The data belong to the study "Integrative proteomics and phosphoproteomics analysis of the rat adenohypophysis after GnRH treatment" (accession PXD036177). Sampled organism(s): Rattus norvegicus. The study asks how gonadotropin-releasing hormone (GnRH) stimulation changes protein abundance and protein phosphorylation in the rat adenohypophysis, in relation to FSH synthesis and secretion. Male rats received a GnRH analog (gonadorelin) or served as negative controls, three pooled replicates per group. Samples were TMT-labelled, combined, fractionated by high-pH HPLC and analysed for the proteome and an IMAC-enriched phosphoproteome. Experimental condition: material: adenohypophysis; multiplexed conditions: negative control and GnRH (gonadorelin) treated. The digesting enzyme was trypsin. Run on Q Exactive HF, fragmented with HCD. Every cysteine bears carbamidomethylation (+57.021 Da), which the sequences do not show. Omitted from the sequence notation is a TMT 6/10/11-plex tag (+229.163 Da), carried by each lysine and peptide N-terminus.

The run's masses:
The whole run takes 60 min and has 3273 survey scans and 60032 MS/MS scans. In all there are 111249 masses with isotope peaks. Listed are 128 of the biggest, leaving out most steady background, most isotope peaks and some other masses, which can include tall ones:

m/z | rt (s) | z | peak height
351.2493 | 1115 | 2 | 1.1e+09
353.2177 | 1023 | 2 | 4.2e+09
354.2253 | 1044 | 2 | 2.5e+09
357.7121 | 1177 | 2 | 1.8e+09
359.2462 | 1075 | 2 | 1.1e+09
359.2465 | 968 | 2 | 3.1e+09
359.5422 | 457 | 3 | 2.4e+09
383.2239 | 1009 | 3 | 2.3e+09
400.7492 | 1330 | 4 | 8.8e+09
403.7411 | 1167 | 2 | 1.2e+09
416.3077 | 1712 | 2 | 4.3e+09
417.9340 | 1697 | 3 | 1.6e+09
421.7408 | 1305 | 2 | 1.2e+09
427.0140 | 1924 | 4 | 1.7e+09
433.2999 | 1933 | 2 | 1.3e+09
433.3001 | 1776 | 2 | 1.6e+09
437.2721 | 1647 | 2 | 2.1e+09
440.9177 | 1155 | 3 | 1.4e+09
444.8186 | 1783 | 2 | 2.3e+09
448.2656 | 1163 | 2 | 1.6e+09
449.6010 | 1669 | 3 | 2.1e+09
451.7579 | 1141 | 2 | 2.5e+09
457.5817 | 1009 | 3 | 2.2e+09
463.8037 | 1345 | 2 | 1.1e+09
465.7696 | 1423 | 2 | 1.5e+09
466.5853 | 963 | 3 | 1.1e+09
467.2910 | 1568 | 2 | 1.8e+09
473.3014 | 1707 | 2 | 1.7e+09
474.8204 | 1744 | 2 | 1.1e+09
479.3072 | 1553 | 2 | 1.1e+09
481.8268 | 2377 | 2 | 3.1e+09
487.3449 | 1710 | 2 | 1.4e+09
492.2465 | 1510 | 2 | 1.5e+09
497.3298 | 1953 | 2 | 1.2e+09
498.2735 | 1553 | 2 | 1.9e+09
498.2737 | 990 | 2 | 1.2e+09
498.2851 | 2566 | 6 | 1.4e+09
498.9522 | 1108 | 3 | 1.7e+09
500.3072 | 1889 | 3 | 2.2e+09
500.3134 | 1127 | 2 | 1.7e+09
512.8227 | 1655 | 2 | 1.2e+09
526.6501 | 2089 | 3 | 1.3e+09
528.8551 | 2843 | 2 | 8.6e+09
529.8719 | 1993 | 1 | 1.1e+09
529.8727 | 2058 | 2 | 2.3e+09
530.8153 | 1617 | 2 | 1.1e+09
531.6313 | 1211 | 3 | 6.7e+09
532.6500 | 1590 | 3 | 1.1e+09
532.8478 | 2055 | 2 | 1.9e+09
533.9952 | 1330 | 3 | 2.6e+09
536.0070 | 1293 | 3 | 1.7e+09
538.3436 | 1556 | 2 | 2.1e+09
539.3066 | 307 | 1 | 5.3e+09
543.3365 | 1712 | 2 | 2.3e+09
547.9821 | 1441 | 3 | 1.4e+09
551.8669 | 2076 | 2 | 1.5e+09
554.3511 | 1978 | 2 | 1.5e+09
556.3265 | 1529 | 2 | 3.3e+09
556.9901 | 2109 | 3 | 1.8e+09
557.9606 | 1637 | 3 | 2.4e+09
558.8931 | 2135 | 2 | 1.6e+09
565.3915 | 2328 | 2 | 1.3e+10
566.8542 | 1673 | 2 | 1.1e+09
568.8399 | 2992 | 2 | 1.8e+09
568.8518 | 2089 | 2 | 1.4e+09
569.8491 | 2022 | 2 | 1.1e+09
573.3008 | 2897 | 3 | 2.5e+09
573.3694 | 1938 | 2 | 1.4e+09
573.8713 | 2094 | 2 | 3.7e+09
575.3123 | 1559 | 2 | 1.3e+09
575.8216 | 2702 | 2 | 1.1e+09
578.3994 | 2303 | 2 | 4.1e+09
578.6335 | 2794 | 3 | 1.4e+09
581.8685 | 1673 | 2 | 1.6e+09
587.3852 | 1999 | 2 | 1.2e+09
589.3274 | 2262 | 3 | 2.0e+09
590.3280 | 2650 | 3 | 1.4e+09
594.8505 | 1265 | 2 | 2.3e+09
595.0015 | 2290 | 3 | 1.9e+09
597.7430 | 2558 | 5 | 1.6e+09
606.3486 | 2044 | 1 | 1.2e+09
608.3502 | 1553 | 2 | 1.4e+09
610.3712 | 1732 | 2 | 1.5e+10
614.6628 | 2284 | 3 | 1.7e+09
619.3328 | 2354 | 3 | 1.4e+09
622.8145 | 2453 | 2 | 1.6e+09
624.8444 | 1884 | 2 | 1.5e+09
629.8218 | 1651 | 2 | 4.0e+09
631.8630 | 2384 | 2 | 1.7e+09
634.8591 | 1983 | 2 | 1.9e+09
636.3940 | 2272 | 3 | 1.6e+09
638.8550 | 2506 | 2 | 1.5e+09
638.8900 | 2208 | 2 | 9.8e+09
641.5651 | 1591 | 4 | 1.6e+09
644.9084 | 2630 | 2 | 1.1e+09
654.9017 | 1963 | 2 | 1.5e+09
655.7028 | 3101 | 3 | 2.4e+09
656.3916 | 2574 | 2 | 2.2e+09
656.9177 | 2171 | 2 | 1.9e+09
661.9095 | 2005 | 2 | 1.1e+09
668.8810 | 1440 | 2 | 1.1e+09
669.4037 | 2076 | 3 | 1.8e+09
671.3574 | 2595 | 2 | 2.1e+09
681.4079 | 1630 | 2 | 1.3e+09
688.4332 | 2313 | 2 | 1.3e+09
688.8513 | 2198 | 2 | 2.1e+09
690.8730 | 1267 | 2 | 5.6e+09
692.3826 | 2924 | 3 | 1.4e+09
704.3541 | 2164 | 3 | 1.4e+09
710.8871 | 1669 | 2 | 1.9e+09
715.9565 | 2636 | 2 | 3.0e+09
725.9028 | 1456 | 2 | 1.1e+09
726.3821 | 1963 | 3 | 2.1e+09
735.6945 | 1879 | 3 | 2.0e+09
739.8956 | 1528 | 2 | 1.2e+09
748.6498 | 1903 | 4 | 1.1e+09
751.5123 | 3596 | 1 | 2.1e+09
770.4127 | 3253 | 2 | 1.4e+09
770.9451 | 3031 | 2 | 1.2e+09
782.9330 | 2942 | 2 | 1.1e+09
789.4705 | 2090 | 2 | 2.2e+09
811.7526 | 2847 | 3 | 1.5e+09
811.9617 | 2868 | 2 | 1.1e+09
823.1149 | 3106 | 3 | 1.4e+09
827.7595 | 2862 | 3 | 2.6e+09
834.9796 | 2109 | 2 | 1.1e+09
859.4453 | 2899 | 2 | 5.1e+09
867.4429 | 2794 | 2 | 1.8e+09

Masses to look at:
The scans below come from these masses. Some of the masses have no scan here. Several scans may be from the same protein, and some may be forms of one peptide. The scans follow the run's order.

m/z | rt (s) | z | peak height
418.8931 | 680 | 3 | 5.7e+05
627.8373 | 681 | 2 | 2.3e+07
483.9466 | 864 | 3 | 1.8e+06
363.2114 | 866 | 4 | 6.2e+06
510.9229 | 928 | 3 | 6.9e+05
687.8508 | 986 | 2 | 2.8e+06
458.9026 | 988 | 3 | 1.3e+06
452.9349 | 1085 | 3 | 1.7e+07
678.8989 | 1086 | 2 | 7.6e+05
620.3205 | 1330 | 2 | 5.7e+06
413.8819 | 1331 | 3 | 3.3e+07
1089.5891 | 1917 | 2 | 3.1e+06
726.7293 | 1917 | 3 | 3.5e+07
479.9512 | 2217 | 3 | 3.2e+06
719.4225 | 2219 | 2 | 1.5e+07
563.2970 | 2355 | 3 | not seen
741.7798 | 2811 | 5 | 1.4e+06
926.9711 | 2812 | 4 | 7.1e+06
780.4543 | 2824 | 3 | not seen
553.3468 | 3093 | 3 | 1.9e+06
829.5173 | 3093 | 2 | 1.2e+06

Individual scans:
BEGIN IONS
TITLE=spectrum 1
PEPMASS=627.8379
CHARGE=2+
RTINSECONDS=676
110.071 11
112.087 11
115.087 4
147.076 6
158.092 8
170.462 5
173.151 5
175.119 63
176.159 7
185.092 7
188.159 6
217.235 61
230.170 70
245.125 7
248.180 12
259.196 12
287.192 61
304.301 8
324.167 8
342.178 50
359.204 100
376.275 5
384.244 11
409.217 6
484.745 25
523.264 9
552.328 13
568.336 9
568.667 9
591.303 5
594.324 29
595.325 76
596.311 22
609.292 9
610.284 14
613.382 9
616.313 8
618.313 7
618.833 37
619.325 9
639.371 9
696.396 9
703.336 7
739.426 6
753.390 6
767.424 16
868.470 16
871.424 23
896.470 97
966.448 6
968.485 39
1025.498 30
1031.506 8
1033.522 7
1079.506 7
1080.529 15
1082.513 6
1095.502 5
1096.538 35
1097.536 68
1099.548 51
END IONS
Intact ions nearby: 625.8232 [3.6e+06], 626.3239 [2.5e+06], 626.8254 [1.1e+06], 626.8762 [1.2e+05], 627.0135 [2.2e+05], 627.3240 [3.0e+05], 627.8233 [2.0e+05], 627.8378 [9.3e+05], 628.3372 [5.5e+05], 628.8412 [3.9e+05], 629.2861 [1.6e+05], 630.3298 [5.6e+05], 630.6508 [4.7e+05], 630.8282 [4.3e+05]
Proposed peptide: GPPASGAEPSR
Estimated confidence: very high, 99%
From: Serine/threonine-protein kinase A-Raf (Araf, P14056)
Interpreted peaks:
- immonium R-NH3, 112.087
- y1-NH3, 158.092
- y1, 175.119
- internal PS, 185.092
- whole tag, 230.170
- y2-NH3, 245.125
- a1, 259.196
- b1, 287.192
- y3-NH3, 342.178
- y3, 359.204
- b2, 384.244
- y10 2+, 484.745
- b4, 552.328
- y6, 616.313
- parent-H2O 2+, 618.833
- parent-NH3 2+, 619.325
- b5, 639.371
- b6, 696.396
- y7, 703.336
- a7, 739.426
- b7, 767.424
- a8, 868.470
- y9, 871.424
- b8, 896.470
- y10, 968.485

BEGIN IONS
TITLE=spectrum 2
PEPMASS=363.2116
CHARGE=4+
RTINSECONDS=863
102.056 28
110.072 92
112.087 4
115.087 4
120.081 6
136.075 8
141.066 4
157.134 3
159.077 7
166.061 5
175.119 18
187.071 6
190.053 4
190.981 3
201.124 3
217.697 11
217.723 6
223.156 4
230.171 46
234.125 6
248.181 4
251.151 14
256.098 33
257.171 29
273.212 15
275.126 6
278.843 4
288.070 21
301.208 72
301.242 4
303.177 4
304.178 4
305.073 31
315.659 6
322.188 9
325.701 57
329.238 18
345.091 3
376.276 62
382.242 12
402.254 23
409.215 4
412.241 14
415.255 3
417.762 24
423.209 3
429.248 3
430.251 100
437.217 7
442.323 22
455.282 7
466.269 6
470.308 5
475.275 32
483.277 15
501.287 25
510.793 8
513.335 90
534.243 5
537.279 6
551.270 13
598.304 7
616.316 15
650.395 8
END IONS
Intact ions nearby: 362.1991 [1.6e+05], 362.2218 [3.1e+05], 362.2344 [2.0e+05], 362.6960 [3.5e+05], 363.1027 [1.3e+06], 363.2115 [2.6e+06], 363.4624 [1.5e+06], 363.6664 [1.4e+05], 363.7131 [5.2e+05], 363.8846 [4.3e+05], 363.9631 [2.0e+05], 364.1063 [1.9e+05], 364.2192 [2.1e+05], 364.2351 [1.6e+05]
Proposed peptide: AEADALHHK
Estimated confidence: very high, 99%
From: Reticulophagy regulator 2 (Retreg2, Q3MHU5)
Interpreted peaks:
- immonium E, 102.056
- immonium H, 110.072
- internal AD-CO, 159.077
- internal AD, 187.071
- internal LH-CO, 223.156
- whole tag, 230.171
- internal LH, 251.151
- y2 2+, 257.171
- a1, 273.212
- internal HH, 275.126
- y5 3+, 278.843
- b1, 301.208
- internal ALH, 322.188
- y3 2+, 325.701
- y1, 376.276
- y4 2+, 382.242
- a2, 402.254
- b2-H2O, 412.241
- y5 2+, 417.762
- b2, 430.251
- internal DALH, 437.217
- y6-H2O 2+, 466.269
- y6 2+, 475.275
- b3-H2O, 483.277
- b3, 501.287
- y7 2+, 510.793
- y2, 513.335
- b4-H2O, 598.304
- b4, 616.316
- y3, 650.395

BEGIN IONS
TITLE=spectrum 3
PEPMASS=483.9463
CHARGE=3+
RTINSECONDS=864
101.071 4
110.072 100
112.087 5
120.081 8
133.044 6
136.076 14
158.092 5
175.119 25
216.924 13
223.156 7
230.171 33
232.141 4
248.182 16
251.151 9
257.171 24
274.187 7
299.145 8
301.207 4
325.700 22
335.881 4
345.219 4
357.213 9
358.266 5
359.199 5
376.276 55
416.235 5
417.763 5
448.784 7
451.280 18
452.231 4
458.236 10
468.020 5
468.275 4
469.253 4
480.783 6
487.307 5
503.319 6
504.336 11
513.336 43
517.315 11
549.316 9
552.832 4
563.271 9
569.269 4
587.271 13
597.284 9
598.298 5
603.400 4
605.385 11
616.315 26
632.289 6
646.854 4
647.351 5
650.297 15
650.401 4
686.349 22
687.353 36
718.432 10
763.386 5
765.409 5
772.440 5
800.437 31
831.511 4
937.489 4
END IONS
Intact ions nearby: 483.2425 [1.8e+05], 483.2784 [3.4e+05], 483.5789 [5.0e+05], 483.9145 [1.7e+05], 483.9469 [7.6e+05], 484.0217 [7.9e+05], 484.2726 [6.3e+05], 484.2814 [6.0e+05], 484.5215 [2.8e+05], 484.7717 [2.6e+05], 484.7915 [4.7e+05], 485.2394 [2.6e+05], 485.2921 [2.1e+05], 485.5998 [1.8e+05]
Same neutral mass as scan 2, at another charge and at about the same time. Shared peaks include that scan's b1, b4, y1, y2, y2 2+, y3, y3 2+ and y5 2+.
Proposed peptide: AEADALHHK
Estimated confidence: very high, 99%
From: Reticulophagy regulator 2 (Retreg2, Q3MHU5)
Interpreted peaks:
- immonium H, 110.072
- internal LH-CO, 223.156
- whole tag, 230.171
- internal LH, 251.151
- y2 2+, 257.171
- b1, 301.207
- y3 2+, 325.700
- y1-H2O, 358.266
- y1, 376.276
- y5 2+, 417.763
- b7 2+, 469.253
- y2, 513.336
- b4-H2O, 598.298
- b4, 616.315
- y3, 650.401
- b5, 687.353
- a6, 772.440
- b6, 800.437
- b7, 937.489

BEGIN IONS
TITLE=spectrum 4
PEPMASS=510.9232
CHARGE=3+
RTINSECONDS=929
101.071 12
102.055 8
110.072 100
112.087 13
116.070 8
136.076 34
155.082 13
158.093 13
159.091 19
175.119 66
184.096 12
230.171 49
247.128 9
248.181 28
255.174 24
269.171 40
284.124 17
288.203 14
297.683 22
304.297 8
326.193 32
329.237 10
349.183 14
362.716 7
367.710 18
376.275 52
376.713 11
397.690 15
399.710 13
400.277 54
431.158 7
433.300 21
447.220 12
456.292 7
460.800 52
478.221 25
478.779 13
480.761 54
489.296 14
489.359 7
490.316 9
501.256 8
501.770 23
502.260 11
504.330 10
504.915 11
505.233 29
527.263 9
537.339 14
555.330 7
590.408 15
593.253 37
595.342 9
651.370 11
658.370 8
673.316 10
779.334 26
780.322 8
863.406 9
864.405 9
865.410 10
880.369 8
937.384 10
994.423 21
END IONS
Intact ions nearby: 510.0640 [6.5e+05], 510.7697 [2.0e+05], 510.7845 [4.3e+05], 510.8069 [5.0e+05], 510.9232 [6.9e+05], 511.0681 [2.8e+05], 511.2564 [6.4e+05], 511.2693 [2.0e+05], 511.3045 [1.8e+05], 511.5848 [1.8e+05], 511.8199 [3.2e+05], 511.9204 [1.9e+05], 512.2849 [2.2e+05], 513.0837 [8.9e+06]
Proposed peptide: VAHGGTWDQ(deam)SSR
Estimated confidence: very high, 99%
From: Aldehyde dehydrogenase, dimeric NADP-preferring (Aldh3a1, P11883)
Interpreted peaks:
- immonium H, 110.072
- immonium R-NH3, 112.087
- y1-NH3, 158.093
- immonium W, 159.091
- y1, 175.119
- whole tag, 230.171
- b3 2+, 269.171
- b4 2+, 297.683
- b5 2+, 326.193
- b1, 329.237
- y3, 349.183
- b6-H2O 2+, 367.710
- b6 2+, 376.713
- b2, 400.277
- internal WDQ(deam), 431.158
- y4, 478.221
- parent-H2O 3+, 504.915
- b8 2+, 527.263
- b3, 537.339
- y5, 593.253
- b5, 651.370
- y6, 779.334
- y7, 880.369
- y8, 937.384
- y9, 994.423

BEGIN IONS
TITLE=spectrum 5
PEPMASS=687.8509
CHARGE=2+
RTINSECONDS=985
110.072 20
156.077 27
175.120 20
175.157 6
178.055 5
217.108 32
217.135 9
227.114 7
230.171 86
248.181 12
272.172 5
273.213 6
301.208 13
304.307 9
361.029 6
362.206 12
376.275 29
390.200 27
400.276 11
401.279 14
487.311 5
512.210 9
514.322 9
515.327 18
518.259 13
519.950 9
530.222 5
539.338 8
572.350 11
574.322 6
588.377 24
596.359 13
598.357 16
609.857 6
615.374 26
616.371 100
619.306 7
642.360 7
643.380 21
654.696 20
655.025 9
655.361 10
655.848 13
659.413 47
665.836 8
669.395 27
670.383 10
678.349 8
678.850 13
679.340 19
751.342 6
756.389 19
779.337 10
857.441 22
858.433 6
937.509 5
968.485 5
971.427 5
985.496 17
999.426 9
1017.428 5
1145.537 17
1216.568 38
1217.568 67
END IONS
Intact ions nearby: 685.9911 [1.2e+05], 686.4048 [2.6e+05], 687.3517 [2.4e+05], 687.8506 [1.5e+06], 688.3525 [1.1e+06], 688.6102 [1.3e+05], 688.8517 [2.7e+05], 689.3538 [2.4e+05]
Proposed peptide: CQTCGYK
Estimated confidence: very high, 99%
From: Serine/threonine-protein kinase A-Raf (Araf, P14056) (or a close relative)
Interpreted peaks:
- whole tag, 230.171
- a1, 362.206
- y1, 376.275
- b1, 390.200
- b2, 518.259
- y2, 539.338
- y3, 596.359
- b3, 619.306
- parent-NH3 2+, 679.340
- a4, 751.342
- y4, 756.389
- b4, 779.337
- y5, 857.441
- a6, 971.427
- y6, 985.496
- b6, 999.426

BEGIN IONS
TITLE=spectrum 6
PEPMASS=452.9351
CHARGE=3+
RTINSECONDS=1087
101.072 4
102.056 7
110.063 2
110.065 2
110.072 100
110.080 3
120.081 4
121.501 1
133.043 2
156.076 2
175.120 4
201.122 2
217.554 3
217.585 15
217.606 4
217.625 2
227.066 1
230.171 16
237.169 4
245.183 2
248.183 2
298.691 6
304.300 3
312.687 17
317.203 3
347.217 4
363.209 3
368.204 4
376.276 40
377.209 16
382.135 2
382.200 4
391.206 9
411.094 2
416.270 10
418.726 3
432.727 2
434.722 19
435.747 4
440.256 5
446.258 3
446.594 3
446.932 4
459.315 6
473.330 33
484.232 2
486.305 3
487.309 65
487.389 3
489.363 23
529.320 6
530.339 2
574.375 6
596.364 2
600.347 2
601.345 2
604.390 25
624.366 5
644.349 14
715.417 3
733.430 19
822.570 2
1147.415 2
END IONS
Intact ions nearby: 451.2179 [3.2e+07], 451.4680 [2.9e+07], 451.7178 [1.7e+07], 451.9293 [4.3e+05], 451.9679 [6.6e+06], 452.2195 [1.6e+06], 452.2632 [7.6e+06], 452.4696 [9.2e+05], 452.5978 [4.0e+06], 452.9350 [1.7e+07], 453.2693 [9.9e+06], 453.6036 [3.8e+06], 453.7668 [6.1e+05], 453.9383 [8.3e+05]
Proposed peptide: SVAHEDIK
Estimated confidence: very high, 99%
From: Tyrosine-protein phosphatase non-receptor type 23 (Ptpn23, F1M951)
Interpreted peaks:
- immonium E, 102.056
- immonium H, 110.072
- whole tag, 230.171
- y2 2+, 245.183
- b4 2+, 312.687
- b1, 317.203
- b5-H2O 2+, 368.204
- y1, 376.276
- b5 2+, 377.209
- internal HED, 382.135
- b2, 416.270
- b6 2+, 434.722
- y5 2+, 435.747
- parent-H2O 3+, 446.932
- a3, 459.315
- b3, 487.309
- y2, 489.363
- y3, 604.390
- b4, 624.366
- y4-H2O, 715.417
- y4, 733.430

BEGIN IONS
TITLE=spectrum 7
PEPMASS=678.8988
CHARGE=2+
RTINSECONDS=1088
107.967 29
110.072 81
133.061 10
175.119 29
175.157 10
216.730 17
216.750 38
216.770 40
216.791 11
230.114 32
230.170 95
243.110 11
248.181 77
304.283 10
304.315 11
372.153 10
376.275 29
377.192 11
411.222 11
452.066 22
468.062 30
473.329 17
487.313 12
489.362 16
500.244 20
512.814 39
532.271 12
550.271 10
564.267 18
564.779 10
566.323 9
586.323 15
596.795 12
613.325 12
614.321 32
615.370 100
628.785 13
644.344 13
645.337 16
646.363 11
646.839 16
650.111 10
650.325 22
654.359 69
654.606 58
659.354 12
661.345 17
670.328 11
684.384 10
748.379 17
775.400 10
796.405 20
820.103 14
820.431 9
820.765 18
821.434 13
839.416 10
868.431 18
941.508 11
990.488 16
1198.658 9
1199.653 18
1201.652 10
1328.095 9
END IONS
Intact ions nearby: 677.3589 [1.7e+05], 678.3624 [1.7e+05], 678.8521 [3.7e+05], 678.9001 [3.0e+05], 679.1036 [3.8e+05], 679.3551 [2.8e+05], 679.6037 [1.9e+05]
The same neutral mass as scan 6, in a different charge state and at about the same time. Shared peaks include scan 6's b3, y1 and y2.
Proposed peptide: SVAHEDIK
Estimated confidence: high, 90%
From: Tyrosine-protein phosphatase non-receptor type 23 (Ptpn23, F1M951)
Interpreted peaks:
- immonium H, 110.072
- whole tag, 230.170
- y1, 376.275
- b3, 487.313
- y2, 489.362
- b6, 868.431
- y6, 941.508

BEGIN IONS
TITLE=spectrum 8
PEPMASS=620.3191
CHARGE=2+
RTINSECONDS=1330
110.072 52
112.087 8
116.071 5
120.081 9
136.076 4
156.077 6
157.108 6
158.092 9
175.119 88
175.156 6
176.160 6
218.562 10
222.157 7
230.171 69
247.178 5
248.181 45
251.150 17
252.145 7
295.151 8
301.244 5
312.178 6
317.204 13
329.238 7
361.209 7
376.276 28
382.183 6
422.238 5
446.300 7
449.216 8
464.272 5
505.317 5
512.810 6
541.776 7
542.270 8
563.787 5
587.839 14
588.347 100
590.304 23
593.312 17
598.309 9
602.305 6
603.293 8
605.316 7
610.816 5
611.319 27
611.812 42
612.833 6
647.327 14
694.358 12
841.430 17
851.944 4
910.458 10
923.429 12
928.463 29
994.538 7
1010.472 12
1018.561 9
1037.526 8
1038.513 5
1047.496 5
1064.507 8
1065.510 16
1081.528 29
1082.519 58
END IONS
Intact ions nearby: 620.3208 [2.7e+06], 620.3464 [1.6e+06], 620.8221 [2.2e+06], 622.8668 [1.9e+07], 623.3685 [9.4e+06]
Proposed peptide: SFETFSHR
Estimated confidence: very high, 99%
From: Aldehyde dehydrogenase, dimeric NADP-preferring (Aldh3a1, P11883)
Interpreted peaks:
- immonium H, 110.072
- immonium R-NH3, 112.087
- immonium F, 120.081
- y1-H2O, 157.108
- y1-NH3, 158.092
- y1, 175.119
- whole tag, 230.171
- y2-NH3, 295.151
- y2, 312.178
- b1, 317.204
- y3-NH3, 382.183
- b2, 464.272
- b3, 593.312
- parent-H2O 2+, 611.319
- parent-NH3 2+, 611.812
- y5, 647.327
- b4, 694.358
- b5, 841.430
- b6-H2O, 910.458
- y7, 923.429
- b6, 928.463
- a7, 1037.526
- b7-H2O, 1047.496
- b7, 1065.510

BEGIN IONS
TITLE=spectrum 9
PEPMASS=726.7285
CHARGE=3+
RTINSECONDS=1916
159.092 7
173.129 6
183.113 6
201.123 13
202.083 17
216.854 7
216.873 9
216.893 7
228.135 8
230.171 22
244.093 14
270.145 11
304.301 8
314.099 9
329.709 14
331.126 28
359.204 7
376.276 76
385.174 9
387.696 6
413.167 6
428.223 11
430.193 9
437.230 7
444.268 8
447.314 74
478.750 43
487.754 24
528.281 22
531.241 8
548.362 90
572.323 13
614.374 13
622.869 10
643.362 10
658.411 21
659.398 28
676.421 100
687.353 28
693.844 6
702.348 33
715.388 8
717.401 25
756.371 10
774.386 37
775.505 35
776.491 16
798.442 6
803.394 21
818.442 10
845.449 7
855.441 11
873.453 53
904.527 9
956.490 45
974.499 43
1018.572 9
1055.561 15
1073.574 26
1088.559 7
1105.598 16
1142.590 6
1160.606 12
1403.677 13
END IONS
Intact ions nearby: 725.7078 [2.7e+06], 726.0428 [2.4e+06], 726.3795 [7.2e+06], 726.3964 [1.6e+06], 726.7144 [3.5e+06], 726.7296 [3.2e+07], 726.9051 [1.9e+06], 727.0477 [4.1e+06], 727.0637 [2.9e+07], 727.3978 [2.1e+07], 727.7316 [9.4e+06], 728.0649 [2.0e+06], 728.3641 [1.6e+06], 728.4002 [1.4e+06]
Proposed peptide: DVQDSVTVSNEVQTAK
Estimated confidence: very high, 99%
From: F-actin-capping protein subunit alpha-1 (Capza1, B2GUZ5)
Interpreted peaks:
- internal VT-CO, 173.129
- internal VT-H2O, 183.113
- internal VT, 201.123
- internal SN, 202.083
- internal VQ, 228.135
- whole tag, 230.171
- internal QD, 244.093
- y4-H2O 2+, 329.709
- internal QDS, 331.126
- y1, 376.276
- internal VQDS, 430.193
- b2, 444.268
- y2, 447.314
- y3, 548.362
- b3, 572.323
- y4-H2O, 658.411
- y4-NH3, 659.398
- y4, 676.421
- b4, 687.353
- b5-H2O, 756.371
- b5, 774.386
- b6-H2O, 855.441
- b6, 873.453
- y6, 904.527
- b7-H2O, 956.490
- b7, 974.499
- y7, 1018.572
- b8-H2O, 1055.561
- b8, 1073.574
- y8, 1105.598
- b9-H2O, 1142.590
- b9, 1160.606
- b11, 1403.677
Further peaks fit a co-eluting peptide: AINDCPTSSLATPEDK, 3+, precursor 726.38. Ions: b4 643.362, y4 717.401, b5 803.394, y5 818.442

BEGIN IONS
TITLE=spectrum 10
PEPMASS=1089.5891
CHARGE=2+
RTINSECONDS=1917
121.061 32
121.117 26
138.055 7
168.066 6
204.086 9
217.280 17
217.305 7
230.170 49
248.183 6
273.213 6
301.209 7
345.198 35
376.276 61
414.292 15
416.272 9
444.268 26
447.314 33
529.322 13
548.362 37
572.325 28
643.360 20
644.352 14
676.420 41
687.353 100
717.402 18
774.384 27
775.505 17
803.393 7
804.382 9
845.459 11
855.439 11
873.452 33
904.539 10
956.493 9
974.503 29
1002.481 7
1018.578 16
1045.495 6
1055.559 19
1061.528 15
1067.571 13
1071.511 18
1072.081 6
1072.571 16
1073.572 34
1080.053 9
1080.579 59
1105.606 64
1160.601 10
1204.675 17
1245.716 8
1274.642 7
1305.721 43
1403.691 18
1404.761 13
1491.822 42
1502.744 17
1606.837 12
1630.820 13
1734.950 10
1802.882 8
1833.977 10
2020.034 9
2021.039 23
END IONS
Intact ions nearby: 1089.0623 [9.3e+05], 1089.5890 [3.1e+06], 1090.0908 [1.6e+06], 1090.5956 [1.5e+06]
Same neutral mass as scan 9, in a different charge state and at about the same time. The peaks in common include scan 9's b11, y1, y2, y3, y4, y6, y7 and y8.
Proposed peptide: DVQDSVTVSNEVQTAK
Estimated confidence: very high, 99%
From: F-actin-capping protein subunit alpha-1 (Capza1, B2GUZ5)
Interpreted peaks:
- whole tag, 230.170
- b1, 345.198
- y1, 376.276
- a2, 416.272
- b2, 444.268
- y2, 447.314
- y3, 548.362
- b3, 572.325
- y4, 676.420
- b4, 687.353
- b5, 774.384
- a6, 845.459
- b6-H2O, 855.439
- b6, 873.452
- y6, 904.539
- b7-H2O, 956.493
- b7, 974.503
- y7, 1018.578
- b8-H2O, 1055.559
- b8, 1073.572
- parent-H2O 2+, 1080.579
- y8, 1105.606
- b9, 1160.601
- y9, 1204.675
- b10, 1274.642
- y10, 1305.721
- b11, 1403.691
- y12, 1491.822
- b12, 1502.744
- y13, 1606.837
- b13, 1630.820
- b15, 1802.882
- y15, 1833.977

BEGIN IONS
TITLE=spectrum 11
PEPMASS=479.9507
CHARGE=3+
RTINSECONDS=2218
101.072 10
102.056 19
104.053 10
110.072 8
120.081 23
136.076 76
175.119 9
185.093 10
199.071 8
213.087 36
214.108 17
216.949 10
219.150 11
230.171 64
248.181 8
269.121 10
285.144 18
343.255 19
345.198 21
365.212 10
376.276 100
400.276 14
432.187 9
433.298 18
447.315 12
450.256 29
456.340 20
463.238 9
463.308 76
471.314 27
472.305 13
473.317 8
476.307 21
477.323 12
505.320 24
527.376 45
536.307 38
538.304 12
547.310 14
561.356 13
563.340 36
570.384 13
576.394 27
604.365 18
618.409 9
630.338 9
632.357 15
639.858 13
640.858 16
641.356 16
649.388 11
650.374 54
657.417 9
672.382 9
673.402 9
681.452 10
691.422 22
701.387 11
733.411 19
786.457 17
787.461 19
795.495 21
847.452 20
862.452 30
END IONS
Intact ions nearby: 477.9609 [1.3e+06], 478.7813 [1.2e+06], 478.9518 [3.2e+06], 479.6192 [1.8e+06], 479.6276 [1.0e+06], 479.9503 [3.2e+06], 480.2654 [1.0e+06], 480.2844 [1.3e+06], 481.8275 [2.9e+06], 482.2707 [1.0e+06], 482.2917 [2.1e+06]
Proposed peptide: GYLSPDLSK
Estimated confidence: very high, 99%
From: Serine/threonine-protein kinase A-Raf (Araf, P14056)
Interpreted peaks:
- immonium Y, 136.076
- whole tag, 230.171
- y1, 376.276
- b2, 450.256
- y2, 463.308
- b3, 563.340
- y3, 576.394
- b4-H2O, 632.357
- b4, 650.374
- y4, 691.422
- b6, 862.452

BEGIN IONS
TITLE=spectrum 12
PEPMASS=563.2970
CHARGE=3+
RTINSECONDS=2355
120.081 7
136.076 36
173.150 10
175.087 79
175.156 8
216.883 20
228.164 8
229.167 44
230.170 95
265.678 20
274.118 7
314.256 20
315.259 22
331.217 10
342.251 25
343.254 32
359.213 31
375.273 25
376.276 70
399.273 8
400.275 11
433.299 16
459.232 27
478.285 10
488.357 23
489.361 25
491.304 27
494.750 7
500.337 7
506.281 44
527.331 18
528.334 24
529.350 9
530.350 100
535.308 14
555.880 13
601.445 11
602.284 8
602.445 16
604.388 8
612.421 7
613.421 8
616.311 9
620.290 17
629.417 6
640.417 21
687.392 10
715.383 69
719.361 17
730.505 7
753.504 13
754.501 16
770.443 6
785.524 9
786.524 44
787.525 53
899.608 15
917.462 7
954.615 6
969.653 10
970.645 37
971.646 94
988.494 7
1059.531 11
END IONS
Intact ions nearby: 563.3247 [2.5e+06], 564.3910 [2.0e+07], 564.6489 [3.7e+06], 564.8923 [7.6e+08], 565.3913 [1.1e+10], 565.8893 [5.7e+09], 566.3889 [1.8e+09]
Proposed peptide: DGMSVYDSLDK
Estimated confidence: high, 90%
From: Serine/threonine-protein kinase A-Raf (Araf, P14056)
Interpreted peaks:
- immonium Y, 136.076
- whole tag, 230.170
- y1, 376.276
- y2, 491.304
- b4-H2O, 602.284
- y3, 604.388
- b4, 620.290
- b5, 719.361

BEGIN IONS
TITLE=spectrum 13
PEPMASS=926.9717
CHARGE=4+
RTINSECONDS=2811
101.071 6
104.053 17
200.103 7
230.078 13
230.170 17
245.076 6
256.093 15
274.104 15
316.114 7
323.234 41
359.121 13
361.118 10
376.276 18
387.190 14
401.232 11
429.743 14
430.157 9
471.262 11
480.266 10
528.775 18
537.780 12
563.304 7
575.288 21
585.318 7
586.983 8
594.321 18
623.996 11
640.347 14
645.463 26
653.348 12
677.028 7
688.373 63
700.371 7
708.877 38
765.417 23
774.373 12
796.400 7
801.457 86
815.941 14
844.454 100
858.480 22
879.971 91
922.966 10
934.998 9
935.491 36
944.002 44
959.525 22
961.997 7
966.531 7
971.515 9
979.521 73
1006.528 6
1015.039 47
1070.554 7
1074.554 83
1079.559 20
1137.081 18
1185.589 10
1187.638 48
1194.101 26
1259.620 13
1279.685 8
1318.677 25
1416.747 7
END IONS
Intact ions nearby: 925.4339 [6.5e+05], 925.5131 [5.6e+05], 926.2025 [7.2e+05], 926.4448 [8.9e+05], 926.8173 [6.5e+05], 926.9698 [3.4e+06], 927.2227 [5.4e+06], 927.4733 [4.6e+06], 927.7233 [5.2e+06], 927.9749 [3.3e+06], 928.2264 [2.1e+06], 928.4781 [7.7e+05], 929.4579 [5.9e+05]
Proposed peptide: ESELLGTDLMNDEAAQAGTLHFNEEDLRK
Estimated confidence: very high, 99%
From: Proenkephalin-B (Pdyn, P06300)
Interpreted peaks:
- immonium Q, 101.071
- immonium M, 104.053
- internal AQ, 200.103
- internal ND, 230.078
- whole tag, 230.170
- internal DE, 245.076
- internal GTD-H2O, 256.093
- internal GTD, 274.104
- internal DEA, 316.114
- y3 2+, 323.234
- internal NDE, 359.121
- internal MND, 361.118
- y1, 376.276
- internal LGTD, 387.190
- internal NDEA, 430.157
- y12 3+, 563.304
- b3, 575.288
- y13 3+, 586.983
- y8 2+, 640.347
- y3, 645.463
- y15 3+, 653.348
- y16 3+, 677.028
- b4, 688.373
- y9 2+, 708.877
- y10 2+, 765.417
- y19 3+, 796.400
- b5, 801.457
- y11 2+, 815.941
- y12 2+, 844.454
- b6, 858.480
- y13 2+, 879.971
- y14-H2O 2+, 934.998
- y14-NH3 2+, 935.491
- y14 2+, 944.002
- b7, 959.525
- y15 2+, 979.521
- y16-NH3 2+, 1006.528
- y16 2+, 1015.039
- y17-H2O 2+, 1070.554
- b8, 1074.554
- y17 2+, 1079.559
- y18 2+, 1137.081
- y19-NH3 2+, 1185.589
- b9, 1187.638
- y19 2+, 1194.101
- y20 2+, 1259.620
- y8, 1279.685
- b10, 1318.677
- y9, 1416.747

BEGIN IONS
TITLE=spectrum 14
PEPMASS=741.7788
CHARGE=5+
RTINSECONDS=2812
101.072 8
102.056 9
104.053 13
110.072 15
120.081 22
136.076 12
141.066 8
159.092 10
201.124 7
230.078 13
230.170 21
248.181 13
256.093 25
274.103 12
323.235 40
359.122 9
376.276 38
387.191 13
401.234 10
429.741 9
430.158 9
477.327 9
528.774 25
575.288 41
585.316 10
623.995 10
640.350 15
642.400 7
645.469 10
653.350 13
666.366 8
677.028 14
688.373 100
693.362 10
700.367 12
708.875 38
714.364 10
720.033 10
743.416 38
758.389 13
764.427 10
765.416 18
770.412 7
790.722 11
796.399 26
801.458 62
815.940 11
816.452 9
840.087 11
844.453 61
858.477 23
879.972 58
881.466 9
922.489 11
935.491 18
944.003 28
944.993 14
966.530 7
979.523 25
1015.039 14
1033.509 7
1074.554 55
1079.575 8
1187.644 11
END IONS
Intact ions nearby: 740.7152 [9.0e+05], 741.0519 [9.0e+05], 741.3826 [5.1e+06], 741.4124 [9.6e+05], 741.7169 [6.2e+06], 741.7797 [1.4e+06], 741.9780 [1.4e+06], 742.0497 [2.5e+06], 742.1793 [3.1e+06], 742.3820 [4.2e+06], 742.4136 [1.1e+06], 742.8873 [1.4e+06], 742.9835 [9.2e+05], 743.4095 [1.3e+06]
The same neutral mass as scan 13, in a different charge state and at about the same time. Recurring here: scan 13's y12 2+, y13 2+, y14 2+, y15 2+, y15 3+, y16 2+, y16 3+ and y19 3+.
Proposed peptide: ESELLGTDLMNDEAAQAGTLHFNEEDLRK
Estimated confidence: very high, 99%
From: Proenkephalin-B (Pdyn, P06300)
Interpreted peaks:
- immonium Q, 101.072
- immonium E, 102.056
- immonium M, 104.053
- immonium H, 110.072
- immonium F, 120.081
- internal ND, 230.078
- whole tag, 230.170
- internal GTD-H2O, 256.093
- internal GTD, 274.103
- y3 2+, 323.235
- internal NDE, 359.122
- y1, 376.276
- internal LGTD, 387.191
- internal NDEA, 430.158
- b3, 575.288
- y8 2+, 640.350
- y3, 645.469
- y15 3+, 653.350
- y16 3+, 677.028
- b4, 688.373
- y9-NH3 2+, 700.367
- y9 2+, 708.875
- y18 3+, 758.389
- y10 2+, 765.416
- y19 3+, 796.399
- b5, 801.458
- y11 2+, 815.940
- y20 3+, 840.087
- y12 2+, 844.453
- b6, 858.477
- y13 2+, 879.972
- y14-NH3 2+, 935.491
- y14 2+, 944.003
- y15 2+, 979.523
- y16 2+, 1015.039
- b8, 1074.554
- b9, 1187.644

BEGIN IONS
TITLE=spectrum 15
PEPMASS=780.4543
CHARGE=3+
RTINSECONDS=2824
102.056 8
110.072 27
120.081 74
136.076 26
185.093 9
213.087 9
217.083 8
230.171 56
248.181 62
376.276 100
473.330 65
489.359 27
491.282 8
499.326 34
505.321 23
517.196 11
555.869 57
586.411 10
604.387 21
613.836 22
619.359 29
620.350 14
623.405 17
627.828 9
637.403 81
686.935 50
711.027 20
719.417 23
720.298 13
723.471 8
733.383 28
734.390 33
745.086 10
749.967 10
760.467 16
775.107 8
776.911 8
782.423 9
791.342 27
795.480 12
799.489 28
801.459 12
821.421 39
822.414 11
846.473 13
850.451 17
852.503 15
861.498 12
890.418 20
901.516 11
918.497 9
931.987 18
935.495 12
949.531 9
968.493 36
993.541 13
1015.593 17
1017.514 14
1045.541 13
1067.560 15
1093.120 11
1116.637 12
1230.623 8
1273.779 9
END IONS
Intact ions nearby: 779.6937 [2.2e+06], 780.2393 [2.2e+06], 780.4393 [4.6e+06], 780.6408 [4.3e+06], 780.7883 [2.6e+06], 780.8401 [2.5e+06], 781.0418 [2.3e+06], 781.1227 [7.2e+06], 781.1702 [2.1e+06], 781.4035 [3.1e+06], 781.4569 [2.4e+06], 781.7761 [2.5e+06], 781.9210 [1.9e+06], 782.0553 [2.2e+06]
Proposed peptide: EKPLALYVFSNNEK
Estimated confidence: high, 90%
From: Aldehyde dehydrogenase, dimeric NADP-preferring (Aldh3a1, P11883)
Interpreted peaks:
- immonium E, 102.056
- immonium F, 120.081
- immonium Y, 136.076
- whole tag, 230.171
- y1, 376.276
- b5 2+, 499.326
- y2, 505.321
- b6 2+, 555.869
- y3, 619.359
- b7 2+, 637.403
- b8 2+, 686.935
- b9 2+, 760.467
- b10-NH3 2+, 795.480
- b11-NH3 2+, 852.503
- b7, 1273.779

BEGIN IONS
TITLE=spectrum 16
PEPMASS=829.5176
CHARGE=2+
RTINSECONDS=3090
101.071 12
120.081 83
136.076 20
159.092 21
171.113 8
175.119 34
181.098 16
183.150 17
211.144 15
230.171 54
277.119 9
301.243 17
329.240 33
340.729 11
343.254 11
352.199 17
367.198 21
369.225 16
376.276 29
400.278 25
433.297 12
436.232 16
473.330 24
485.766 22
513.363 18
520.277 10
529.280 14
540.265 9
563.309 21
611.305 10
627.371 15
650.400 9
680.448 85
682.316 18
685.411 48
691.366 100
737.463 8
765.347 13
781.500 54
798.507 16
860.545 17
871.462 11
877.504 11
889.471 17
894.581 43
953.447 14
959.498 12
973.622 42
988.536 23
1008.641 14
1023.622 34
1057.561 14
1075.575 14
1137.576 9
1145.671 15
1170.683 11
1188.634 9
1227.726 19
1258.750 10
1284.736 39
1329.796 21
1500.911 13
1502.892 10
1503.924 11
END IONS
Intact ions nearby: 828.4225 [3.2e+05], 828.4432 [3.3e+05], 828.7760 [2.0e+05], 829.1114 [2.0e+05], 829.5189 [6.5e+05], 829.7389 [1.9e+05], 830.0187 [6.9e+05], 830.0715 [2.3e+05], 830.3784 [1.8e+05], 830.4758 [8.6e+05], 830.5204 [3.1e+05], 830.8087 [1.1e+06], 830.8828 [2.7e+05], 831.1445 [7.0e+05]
Proposed peptide: VALGDLPLPLAPPR
Estimated confidence: very high, 99%
From: Crumbs cell polarity complex component 2 (Crb2, A0ABK0L9U0)
Interpreted peaks:
- y1, 175.119
- whole tag, 230.171
- a1, 301.243
- b1, 329.240
- y3-NH3, 352.199
- y3, 369.225
- b2, 400.278
- b3, 513.363
- y6, 650.400
- b5, 685.411
- y8, 860.545
- y9, 973.622
- b8, 1008.641
- y11, 1145.671
- y12, 1258.750
- y13, 1329.796

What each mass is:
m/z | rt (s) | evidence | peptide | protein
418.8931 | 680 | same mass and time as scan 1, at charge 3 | GPPASGAEPSR | Araf
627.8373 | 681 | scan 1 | GPPASGAEPSR | Araf
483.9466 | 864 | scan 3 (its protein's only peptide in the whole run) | AEADALHHK | Retreg2 (rests on one peptide)
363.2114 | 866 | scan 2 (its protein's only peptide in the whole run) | AEADALHHK | Retreg2 (rests on one peptide)
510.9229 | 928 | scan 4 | VAHGGTWDQ(deam)SSR | Aldh3a1
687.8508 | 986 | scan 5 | CQTCGYK | Araf (or a close relative)
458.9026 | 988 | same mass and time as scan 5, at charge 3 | CQTCGYK | Araf (or a close relative)
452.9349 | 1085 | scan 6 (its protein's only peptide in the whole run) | SVAHEDIK | Ptpn23 (rests on one peptide)
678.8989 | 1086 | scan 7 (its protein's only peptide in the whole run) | SVAHEDIK | Ptpn23 (rests on one peptide)
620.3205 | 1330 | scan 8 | SFETFSHR | Aldh3a1
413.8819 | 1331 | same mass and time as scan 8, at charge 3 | SFETFSHR | Aldh3a1
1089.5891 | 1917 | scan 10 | DVQDSVTVSNEVQTAK | Capza1
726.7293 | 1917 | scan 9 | DVQDSVTVSNEVQTAK | Capza1
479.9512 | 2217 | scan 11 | GYLSPDLSK | Araf
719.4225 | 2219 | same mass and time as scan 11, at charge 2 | GYLSPDLSK | Araf
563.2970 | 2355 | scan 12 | DGMSVYDSLDK | Araf
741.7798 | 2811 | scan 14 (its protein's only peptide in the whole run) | ESELLGTDLMNDEAAQAGTLHFNEEDLRK | Pdyn (rests on one peptide)
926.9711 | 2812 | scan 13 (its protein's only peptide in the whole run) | ESELLGTDLMNDEAAQAGTLHFNEEDLRK | Pdyn (rests on one peptide)
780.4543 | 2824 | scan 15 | EKPLALYVFSNNEK | Aldh3a1
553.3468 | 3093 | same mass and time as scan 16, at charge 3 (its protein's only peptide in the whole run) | VALGDLPLPLAPPR | Crb2 (rests on one peptide)
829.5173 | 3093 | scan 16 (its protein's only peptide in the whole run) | VALGDLPLPLAPPR | Crb2 (rests on one peptide)

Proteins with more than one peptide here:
- Scans 1, 5, 11 and 12: 4 peptides of Serine/threonine-protein kinase A-Raf (Araf, P14056). These scans cover residues 6-16, 37-47, 125-131 and 523-531 of its 604 residues. 1 of the peptides could also come from a close relative.
- Scans 4, 8 and 15: 3 peptides of Aldehyde dehydrogenase, dimeric NADP-preferring (Aldh3a1, P11883). These scans cover residues 303-314, 359-372 and 418-425 of its 453 residues.